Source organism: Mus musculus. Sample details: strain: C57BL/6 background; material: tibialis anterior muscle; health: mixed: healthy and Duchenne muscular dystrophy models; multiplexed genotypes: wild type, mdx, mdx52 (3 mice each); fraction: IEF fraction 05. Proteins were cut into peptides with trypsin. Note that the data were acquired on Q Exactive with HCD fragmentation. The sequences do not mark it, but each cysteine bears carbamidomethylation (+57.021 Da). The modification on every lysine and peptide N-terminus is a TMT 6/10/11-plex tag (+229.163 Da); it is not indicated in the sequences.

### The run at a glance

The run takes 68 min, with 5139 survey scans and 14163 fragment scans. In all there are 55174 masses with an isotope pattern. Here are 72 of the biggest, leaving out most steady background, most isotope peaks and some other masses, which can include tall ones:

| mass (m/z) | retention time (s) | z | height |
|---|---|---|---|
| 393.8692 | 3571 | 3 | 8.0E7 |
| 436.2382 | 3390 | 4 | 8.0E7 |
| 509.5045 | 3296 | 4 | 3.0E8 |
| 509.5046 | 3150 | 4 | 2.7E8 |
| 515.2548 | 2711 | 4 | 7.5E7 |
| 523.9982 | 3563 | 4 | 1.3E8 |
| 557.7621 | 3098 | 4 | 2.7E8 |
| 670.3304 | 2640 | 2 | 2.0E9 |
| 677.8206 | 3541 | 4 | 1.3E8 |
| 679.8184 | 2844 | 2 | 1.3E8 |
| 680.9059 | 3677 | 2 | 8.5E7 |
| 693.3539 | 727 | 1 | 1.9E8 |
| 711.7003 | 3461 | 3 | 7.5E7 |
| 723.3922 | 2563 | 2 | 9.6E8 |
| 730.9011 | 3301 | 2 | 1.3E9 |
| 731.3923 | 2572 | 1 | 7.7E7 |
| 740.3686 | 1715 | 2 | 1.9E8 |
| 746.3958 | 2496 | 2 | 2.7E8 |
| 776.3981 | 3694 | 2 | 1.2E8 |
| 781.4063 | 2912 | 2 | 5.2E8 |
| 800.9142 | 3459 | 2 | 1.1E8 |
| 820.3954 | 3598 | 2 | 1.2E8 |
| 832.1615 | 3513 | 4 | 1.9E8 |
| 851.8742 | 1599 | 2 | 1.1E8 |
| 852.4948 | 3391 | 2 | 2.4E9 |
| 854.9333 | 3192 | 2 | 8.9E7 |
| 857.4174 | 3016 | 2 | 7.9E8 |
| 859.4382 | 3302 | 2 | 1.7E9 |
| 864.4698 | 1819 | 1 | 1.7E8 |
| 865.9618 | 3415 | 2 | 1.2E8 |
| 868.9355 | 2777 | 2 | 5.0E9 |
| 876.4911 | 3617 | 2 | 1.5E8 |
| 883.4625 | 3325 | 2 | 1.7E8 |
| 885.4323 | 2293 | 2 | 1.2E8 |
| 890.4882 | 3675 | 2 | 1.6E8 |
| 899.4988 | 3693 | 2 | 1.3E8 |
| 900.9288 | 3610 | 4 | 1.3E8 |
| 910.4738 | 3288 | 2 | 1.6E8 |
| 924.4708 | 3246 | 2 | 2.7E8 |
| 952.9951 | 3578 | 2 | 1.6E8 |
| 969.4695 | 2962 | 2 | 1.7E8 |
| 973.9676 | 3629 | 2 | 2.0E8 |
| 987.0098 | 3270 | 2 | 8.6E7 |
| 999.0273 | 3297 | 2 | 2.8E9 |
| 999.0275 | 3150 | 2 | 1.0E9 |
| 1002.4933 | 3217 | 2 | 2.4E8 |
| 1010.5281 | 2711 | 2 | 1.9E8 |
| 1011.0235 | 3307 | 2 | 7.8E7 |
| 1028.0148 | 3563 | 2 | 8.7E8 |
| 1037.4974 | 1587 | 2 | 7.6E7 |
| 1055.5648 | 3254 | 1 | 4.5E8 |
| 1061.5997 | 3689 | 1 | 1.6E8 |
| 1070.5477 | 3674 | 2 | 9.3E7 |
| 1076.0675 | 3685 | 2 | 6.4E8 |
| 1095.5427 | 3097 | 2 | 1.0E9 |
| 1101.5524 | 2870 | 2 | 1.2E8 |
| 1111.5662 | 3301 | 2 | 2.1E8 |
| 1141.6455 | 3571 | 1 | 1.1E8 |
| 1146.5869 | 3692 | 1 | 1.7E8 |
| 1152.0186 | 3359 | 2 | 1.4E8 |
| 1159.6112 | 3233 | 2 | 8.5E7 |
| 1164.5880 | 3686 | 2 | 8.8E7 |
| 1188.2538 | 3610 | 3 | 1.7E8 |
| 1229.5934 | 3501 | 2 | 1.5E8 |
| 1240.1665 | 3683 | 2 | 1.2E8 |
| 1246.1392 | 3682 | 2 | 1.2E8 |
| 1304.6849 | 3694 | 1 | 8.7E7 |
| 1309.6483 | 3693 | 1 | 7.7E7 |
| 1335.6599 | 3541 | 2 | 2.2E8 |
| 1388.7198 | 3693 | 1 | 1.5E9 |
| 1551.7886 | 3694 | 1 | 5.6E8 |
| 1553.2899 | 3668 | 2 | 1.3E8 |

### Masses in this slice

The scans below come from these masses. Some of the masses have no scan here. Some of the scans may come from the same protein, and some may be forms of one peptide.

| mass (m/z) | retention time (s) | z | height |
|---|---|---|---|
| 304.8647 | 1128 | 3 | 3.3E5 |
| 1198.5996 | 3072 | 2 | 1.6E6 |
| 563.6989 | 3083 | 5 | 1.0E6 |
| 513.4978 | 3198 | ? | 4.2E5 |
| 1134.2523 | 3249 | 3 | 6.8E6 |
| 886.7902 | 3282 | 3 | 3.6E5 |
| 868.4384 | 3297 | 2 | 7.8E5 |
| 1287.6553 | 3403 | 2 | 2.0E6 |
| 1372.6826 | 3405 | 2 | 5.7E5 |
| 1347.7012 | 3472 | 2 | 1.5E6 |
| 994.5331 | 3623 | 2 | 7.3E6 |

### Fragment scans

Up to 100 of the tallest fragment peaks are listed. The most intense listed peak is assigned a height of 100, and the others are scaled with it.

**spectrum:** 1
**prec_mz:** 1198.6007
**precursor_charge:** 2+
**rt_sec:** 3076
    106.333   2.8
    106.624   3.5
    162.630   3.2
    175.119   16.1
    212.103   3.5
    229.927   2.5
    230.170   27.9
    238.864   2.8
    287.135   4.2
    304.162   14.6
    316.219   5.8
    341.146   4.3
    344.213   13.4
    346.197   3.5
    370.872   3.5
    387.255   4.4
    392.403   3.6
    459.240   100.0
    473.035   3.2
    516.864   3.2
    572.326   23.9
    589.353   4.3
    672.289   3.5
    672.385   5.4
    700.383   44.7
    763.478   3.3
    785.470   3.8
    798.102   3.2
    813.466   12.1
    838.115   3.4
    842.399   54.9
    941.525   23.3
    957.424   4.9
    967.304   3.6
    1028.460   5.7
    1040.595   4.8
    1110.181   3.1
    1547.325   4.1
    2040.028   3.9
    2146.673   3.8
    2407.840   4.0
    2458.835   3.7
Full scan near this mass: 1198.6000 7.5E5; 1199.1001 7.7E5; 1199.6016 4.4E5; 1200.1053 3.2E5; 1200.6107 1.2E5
Leading candidate: NDLQLQVQAEADGLAD[-18.0106]AEER
Chance of being right: 75%
Lower-ranked matches: NDLQLQVQAEADGLADAE[-18.0106]ER - 10%
Source protein: Myosin-4 (Myh4, Q5SX39)
Peaks accounted for (top candidate):
175.119: y1
230.170: intact tag
287.135: y2-NH3
304.162: y2
316.219: a1
344.213: b1
459.240: b2
572.326: b3
672.289: y6
672.385: a4
700.383: b4
785.470: a5
813.466: b5
842.399: y8
941.525: b6
957.424: y9
1028.460: y10
1040.595: b7

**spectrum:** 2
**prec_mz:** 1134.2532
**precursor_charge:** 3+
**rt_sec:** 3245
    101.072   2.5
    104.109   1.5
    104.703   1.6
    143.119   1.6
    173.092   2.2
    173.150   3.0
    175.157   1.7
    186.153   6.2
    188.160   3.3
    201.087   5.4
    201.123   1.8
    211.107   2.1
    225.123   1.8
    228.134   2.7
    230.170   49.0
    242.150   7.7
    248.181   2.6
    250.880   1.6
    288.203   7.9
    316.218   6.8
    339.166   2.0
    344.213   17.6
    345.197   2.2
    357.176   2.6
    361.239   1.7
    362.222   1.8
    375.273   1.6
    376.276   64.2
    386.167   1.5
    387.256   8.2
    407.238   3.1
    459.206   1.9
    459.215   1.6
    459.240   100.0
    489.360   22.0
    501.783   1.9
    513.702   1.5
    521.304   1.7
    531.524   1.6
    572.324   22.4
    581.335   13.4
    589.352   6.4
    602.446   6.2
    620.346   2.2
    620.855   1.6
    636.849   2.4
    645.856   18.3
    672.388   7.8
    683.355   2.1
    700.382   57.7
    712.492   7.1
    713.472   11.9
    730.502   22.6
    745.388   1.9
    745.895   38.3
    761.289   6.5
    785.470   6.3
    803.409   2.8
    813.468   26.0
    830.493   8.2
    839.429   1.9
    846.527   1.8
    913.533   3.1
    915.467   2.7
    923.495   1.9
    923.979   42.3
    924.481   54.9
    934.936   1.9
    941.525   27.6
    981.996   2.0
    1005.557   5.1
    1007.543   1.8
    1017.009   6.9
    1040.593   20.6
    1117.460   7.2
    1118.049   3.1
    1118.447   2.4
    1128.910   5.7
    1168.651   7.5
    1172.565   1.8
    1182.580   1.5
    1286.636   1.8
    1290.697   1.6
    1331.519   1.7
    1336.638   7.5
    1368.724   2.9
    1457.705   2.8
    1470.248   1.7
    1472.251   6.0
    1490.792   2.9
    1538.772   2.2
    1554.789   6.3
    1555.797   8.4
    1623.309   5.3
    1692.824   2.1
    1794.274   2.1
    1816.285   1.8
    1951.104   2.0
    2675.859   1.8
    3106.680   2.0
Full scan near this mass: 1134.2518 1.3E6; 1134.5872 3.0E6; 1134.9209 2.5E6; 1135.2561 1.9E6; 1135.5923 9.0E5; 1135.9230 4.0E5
Leading candidate: NDLQLQVQAEADGLADAEERCDQLIK
Chance of being right: 99%
Lower-ranked matches: none
Source protein: Myosin-4 (Myh4, Q5SX39)
Peaks accounted for:
101.072: imm(Q)
173.092: int AE-CO
201.087: int AE
228.134: int QV
230.170: intact tag
242.150: int LQ
316.218: a1
344.213: b1
357.176: int DLQ
376.276: y1
459.240: b2
489.360: y2
572.324: b3
581.335: y7++
602.446: y3
636.849: y8-H2O++
645.856: y8++
672.388: a4
683.355: b4-NH3
700.382: b4
712.492: y4-H2O
713.472: y4-NH3
730.502: y4
745.895: y10++
785.470: a5
803.409: y11++
813.468: b5
913.533: a6
915.467: y14-NH3++
923.979: y14++
924.481: y14++ isotope
941.525: b6
1005.557: y6
1017.009: y16++
1040.593: b7
1168.651: b8
1172.565: y19-NH3++
1290.697: y8
1368.724: b10
1490.792: y10
1554.789: b12
1555.797: b12 isotope

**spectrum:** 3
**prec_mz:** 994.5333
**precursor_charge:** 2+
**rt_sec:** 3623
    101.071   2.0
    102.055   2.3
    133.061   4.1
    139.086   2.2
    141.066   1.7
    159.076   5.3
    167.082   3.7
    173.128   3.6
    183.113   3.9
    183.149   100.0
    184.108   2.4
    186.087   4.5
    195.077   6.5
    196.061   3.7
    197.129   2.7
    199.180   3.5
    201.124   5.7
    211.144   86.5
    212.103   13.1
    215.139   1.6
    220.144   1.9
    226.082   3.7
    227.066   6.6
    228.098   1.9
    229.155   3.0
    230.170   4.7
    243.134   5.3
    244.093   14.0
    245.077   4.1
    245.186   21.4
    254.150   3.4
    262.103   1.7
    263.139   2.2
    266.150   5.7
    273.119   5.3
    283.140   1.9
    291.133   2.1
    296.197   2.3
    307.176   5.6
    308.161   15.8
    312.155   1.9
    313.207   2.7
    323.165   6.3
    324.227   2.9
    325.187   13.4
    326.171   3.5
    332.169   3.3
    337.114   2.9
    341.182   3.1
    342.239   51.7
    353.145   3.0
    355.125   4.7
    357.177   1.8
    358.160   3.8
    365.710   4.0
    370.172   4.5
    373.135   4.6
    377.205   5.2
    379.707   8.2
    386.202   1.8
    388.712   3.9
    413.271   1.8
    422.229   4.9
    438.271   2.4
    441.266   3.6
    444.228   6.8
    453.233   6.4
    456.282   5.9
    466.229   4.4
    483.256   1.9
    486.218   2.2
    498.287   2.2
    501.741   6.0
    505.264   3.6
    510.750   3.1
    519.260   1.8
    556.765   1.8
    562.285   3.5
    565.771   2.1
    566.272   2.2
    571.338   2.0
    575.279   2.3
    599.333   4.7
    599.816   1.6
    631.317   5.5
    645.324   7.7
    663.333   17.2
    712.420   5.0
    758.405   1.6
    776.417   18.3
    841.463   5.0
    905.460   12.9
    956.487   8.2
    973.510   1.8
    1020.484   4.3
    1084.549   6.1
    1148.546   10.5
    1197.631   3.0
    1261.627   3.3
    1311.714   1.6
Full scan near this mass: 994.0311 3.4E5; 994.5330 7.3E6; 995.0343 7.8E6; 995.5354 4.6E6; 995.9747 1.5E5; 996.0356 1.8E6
Leading candidate: M[+15.9949]QGTLEDQIISANPLL
Chance of being right: 99%
Lower-ranked matches: none
Source protein: Myosin-4 (Myh4, Q5SX39) (or a close relative)
Peaks accounted for:
101.071: imm(Q)
102.055: imm(E)
230.170: intact tag
245.186: y2
273.119: int SAN
283.140: int ANP
324.227: y3-H2O
325.187: int NPL
342.239: y3
355.125: int EDQ-H2O
357.177: int DQI
358.160: int LED
370.172: int SANP
373.135: int EDQ
377.205: b1
386.202: int ISAN
438.271: y4-H2O
441.266: b2-CH4SO
456.282: y4
486.218: int LEDQ
498.287: b3-CH4SO
505.264: b2
562.285: b3
599.333: b4-CH4SO
645.324: b4-H2O
663.333: b4
712.420: b5-CH4SO
758.405: b5-H2O
776.417: b5
841.463: b6-CH4SO
905.460: b6
956.487: b7-CH4SO
1020.484: b7
1084.549: b8-CH4SO
1148.546: b8
1197.631: b9-CH4SO
1261.627: b9

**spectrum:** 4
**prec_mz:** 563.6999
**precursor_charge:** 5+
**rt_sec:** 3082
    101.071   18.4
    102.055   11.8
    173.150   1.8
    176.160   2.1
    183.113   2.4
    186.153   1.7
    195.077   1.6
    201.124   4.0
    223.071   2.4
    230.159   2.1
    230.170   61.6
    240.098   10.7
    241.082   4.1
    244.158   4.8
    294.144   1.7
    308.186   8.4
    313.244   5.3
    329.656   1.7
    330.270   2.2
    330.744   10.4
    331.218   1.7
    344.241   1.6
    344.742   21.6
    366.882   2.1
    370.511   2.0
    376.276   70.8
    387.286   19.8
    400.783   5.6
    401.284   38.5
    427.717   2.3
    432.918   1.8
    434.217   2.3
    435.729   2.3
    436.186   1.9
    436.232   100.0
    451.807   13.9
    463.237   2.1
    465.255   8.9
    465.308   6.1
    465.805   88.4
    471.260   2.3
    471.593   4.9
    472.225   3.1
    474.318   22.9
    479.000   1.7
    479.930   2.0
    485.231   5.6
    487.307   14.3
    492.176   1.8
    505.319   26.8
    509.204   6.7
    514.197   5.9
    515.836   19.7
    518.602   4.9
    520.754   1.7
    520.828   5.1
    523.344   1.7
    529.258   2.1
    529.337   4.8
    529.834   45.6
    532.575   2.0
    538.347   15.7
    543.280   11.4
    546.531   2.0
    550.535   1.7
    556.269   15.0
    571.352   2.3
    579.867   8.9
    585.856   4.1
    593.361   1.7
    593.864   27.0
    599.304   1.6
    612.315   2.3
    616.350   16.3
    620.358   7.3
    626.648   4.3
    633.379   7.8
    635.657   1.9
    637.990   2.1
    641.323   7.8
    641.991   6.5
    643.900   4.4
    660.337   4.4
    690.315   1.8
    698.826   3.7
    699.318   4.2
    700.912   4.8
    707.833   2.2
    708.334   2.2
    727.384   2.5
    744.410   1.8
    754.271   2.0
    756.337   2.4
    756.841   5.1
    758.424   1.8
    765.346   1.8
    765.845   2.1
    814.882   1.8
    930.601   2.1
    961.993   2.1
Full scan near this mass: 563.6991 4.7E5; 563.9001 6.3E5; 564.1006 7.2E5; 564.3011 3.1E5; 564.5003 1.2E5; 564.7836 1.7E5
Leading candidate: TKLEQQVDDLEGSLEQEK, carrying a calcium ion in place of two protons (+37.947 Da) at an undetermined site
Chance of being right: 90%
Lower-ranked matches: none
Source protein: Myosin-4 (Myh4, Q5SX39) (or a close relative)
Peaks accounted for:
101.071: imm(Q)
102.055: imm(E)
183.113: int SL-H2O
201.124: int SL
230.170: intact tag
244.158: y2-H2O++
308.186: y3-H2O++
331.218: b1
344.742: b2++
376.276: y1
401.284: b3++
465.805: b4++
487.307: y2-H2O
505.319: y2
520.828: b5-H2O++
529.258: y7++
529.834: b5++
593.864: b6++
616.350: y3-NH3
633.379: y3
698.826: y10-H2O++
699.318: y10-NH3++
700.912: b8++
707.833: y10++
708.334: y10++ isotope
756.337: y11-H2O++
758.424: b9++
765.346: y11++
765.845: y11++ isotope
814.882: y12++
930.601: b4

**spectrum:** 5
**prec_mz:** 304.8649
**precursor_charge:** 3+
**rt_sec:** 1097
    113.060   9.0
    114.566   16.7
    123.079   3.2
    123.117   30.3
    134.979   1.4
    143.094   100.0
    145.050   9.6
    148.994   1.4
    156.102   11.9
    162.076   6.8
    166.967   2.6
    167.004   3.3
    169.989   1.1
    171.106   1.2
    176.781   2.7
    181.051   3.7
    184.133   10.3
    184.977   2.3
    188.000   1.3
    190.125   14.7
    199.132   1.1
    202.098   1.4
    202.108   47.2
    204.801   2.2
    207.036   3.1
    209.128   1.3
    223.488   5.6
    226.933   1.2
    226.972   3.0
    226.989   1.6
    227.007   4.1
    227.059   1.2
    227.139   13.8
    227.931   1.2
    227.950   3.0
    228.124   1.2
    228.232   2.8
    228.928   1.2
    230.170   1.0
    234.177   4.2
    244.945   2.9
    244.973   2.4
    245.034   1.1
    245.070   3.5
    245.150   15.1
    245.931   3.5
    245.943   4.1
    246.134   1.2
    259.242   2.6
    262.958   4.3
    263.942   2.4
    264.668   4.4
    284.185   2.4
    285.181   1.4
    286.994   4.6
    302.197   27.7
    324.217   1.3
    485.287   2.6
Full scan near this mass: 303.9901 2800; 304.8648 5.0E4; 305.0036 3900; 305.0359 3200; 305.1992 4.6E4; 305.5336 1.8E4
Leading candidate: no reliable match

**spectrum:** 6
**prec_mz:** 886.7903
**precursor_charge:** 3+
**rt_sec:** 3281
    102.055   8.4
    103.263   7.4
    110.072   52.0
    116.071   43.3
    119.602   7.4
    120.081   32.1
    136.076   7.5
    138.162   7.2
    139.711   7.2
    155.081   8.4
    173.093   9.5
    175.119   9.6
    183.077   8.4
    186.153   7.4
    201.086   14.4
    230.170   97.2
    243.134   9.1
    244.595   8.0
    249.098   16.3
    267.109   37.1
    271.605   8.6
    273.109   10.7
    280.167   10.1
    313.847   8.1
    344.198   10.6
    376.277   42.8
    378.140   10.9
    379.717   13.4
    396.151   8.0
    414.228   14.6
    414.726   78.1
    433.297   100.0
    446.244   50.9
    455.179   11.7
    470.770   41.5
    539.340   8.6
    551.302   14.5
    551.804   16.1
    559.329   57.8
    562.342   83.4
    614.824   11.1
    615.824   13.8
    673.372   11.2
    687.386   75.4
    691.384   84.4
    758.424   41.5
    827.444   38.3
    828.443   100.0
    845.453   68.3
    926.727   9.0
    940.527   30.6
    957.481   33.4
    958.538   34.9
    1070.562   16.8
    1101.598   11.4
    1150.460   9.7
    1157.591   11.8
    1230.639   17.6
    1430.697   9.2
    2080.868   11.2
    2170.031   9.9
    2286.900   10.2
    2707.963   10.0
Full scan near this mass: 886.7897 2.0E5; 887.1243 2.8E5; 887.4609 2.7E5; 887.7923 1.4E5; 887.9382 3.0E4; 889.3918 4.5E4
Leading candidate: SELQASLE[+14.0157]EAEASLEHEEGK
Chance of being right: 90%
Lower-ranked matches: none
Source protein: Myosin-4 (Myh4, Q5SX39)
Peaks accounted for:
102.055: imm(E)
110.072: imm(H)
173.093: int EA-CO
183.077: int EA-H2O
201.086: int EA
230.170: intact tag
243.134: int EL
249.098: int EH-H2O
267.109: int EH
273.109: int E[+14.0157]E
376.277: y1
378.140: int EHE-H2O
396.151: int EHE
414.726: y5++
433.297: y2
446.244: b2
559.329: b3
562.342: y3
614.824: y9++
673.372: y4-H2O
687.386: b4
691.384: y4
758.424: b5
827.444: b6-H2O
828.443: y5
845.453: b6
940.527: b7-H2O
957.481: y6
958.538: b7
1070.562: y7
1101.598: b8
1157.591: y8
1230.639: b9
1430.697: b11

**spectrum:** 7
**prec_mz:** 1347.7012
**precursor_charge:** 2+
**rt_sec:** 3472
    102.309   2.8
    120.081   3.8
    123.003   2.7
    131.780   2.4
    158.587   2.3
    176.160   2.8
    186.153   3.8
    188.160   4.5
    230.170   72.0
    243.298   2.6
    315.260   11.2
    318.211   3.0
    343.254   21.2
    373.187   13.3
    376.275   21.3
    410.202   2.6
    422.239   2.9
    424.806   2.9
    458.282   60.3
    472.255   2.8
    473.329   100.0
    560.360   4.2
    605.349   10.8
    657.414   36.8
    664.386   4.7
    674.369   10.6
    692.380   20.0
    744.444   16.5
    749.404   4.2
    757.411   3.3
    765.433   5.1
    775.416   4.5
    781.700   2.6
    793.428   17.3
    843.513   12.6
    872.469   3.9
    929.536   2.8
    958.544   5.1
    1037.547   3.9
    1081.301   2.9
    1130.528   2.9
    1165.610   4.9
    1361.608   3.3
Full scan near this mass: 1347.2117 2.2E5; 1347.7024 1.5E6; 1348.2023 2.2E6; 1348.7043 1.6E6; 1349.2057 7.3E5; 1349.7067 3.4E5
Leading candidate: IDFSTPFQVEEVDDVSPSPK
Chance of being right: 99%
Lower-ranked matches: none
Source protein: Synemin (Synm, Q70IV5)
Peaks accounted for:
120.081: imm(F)
230.170: intact tag
315.260: a1
343.254: b1
373.187: int PFQ
376.275: y1
458.282: b2
472.255: int PFQV
473.329: y2
560.360: y3
605.349: b3
657.414: y4
664.386: a4
674.369: b4-H2O
692.380: b4
744.444: y5
765.433: a5
775.416: b5-H2O
793.428: b5
843.513: y6
872.469: b6-H2O
958.544: y7
1037.547: b7
1165.610: b8

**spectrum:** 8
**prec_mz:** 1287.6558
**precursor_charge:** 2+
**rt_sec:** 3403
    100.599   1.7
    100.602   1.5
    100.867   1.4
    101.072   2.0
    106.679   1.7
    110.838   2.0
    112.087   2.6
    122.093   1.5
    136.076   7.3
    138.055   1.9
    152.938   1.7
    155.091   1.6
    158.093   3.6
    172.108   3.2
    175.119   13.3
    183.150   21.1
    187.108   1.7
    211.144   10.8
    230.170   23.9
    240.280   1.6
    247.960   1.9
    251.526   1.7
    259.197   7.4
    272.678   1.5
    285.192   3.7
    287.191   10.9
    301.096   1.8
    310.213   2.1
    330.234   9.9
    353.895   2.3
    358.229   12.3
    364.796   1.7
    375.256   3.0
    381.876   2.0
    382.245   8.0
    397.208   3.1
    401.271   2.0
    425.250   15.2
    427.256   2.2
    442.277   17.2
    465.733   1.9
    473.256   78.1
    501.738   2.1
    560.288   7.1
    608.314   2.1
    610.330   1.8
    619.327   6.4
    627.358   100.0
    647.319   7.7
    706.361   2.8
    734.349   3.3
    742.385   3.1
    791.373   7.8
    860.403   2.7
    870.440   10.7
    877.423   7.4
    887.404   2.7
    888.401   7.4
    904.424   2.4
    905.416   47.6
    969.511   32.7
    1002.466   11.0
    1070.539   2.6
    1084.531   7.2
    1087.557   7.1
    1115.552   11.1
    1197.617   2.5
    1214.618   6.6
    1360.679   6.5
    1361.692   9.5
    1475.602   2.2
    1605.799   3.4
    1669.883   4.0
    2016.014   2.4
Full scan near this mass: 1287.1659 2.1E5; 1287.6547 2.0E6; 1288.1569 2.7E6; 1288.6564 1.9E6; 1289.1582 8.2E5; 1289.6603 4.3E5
Leading candidate: GAN[+0.9840]SSSGNPLVYLDVGADGQPLGR
Chance of being right: 99%
Lower-ranked matches: none
Source protein: Peptidyl-prolyl cis-trans isomerase F, mitochondrial (Ppif, Q99KR7)
Peaks accounted for:
101.072: imm(Q)
112.087: imm(R-NH3)
136.076: imm(Y)
158.093: y1-NH3
175.119: y1
183.150: int PL-CO
211.144: int PL
230.170: intact tag
259.197: a1
287.191: b1
310.213: int PLV
330.234: a2
358.229: b2
425.250: y4-NH3
442.277: y4
473.256: b3
560.288: b4
610.330: y6-NH3
619.327: a5
627.358: y6
647.319: b5
706.361: a6
734.349: b6
742.385: y7
791.373: b7
870.440: y9
877.423: a8
887.404: b8-H2O
905.416: b8
969.511: y10
1002.466: b9
1084.531: y11
1087.557: a10
1115.552: b10
1197.617: y12
1214.618: b11
1360.679: y13
1361.692: y13 isotope
1605.799: b14
1669.883: y16

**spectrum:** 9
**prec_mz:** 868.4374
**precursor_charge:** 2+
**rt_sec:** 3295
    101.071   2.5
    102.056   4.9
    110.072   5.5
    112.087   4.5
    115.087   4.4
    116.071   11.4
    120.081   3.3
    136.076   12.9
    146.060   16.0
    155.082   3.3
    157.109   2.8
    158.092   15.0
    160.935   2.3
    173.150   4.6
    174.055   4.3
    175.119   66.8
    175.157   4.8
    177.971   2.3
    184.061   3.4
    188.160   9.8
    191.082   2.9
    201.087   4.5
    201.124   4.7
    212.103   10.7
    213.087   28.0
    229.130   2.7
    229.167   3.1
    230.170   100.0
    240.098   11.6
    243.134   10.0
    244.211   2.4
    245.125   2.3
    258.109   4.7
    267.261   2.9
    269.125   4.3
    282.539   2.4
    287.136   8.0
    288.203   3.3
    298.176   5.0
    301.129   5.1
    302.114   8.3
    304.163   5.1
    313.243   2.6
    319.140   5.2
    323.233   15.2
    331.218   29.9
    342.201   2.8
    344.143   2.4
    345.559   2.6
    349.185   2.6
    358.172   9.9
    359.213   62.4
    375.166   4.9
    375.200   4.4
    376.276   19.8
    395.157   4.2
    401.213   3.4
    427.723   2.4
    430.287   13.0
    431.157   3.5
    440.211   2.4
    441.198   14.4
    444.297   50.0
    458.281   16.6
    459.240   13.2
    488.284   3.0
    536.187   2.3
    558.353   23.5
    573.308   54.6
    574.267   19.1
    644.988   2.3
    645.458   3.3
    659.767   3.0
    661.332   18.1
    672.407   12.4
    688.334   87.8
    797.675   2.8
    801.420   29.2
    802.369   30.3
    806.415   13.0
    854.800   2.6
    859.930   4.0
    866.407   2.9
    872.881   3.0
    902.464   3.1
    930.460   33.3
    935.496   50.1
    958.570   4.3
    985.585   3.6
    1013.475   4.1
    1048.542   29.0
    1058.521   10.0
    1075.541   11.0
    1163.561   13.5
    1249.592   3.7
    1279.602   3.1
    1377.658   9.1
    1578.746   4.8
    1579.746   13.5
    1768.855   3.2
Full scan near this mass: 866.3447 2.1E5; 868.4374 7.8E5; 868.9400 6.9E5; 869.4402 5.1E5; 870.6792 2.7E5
Leading candidate: EVDDLEQW[+3.9949]IAER
Chance of being right: 90%
Lower-ranked matches: none
Source protein: Spectrin beta chain, non-erythrocytic 1 (Sptbn1, Q62261)
Peaks accounted for:
101.071: imm(Q)
102.056: imm(E)
112.087: imm(R-NH3)
157.109: y1-H2O
158.092: y1-NH3
175.119: y1
201.087: int AE
230.170: intact tag
240.098: int EQ-H2O
243.134: int LE
258.109: int EQ
287.136: y2-NH3
304.163: y2
319.140: int QW[+3.9949]
331.218: a1
344.143: int DDL
358.172: y3-NH3
359.213: b1
375.200: y3
430.287: a2
458.281: b2
488.284: y4
573.308: b3
661.332: y5-NH3
688.334: b4
801.420: b5
806.415: y6
859.930: parent-NH3++
902.464: a6
930.460: b6
1048.542: y8
1058.521: b7
1163.561: y9
1377.658: y11

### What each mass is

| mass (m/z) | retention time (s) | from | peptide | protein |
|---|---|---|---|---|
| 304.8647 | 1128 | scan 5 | no label | - |
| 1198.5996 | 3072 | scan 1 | NDLQLQVQAEADGLAD[-18.0106]AEER (site uncertain) | Myh4 |
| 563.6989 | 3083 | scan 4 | TKLEQQVDDLEGSLEQEK with a calcium ion in place of two protons (+37.947 Da) (unlocalised) | Myh4 (or a close relative) |
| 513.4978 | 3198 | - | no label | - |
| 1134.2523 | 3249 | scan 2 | NDLQLQVQAEADGLADAEERCDQLIK | Myh4 |
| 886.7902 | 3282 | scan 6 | SELQASLE[+14.0157]EAEASLEHEEGK | Myh4 |
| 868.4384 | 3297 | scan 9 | EVDDLEQW[+3.9949]IAER | Sptbn1 |
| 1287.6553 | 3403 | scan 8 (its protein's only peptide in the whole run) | GAN[+0.9840]SSSGNPLVYLDVGADGQPLGR | Ppif (rests on one peptide) |
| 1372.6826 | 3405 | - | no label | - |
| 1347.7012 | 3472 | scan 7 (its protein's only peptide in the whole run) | IDFSTPFQVEEVDDVSPSPK | Synm (rests on one peptide) |
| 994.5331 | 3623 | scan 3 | M[+15.9949]QGTLEDQIISANPLL | Myh4 (or a close relative) |

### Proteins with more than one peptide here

- Scans 1, 2, 3, 4 and 6: 5 peptides of Myosin-4 (Myh4, Q5SX39). These scans cover residues 215-230, 889-914, 1029-1046 and 1542-1561 of its 1939 residues. 2 of the peptides could also come from a close relative.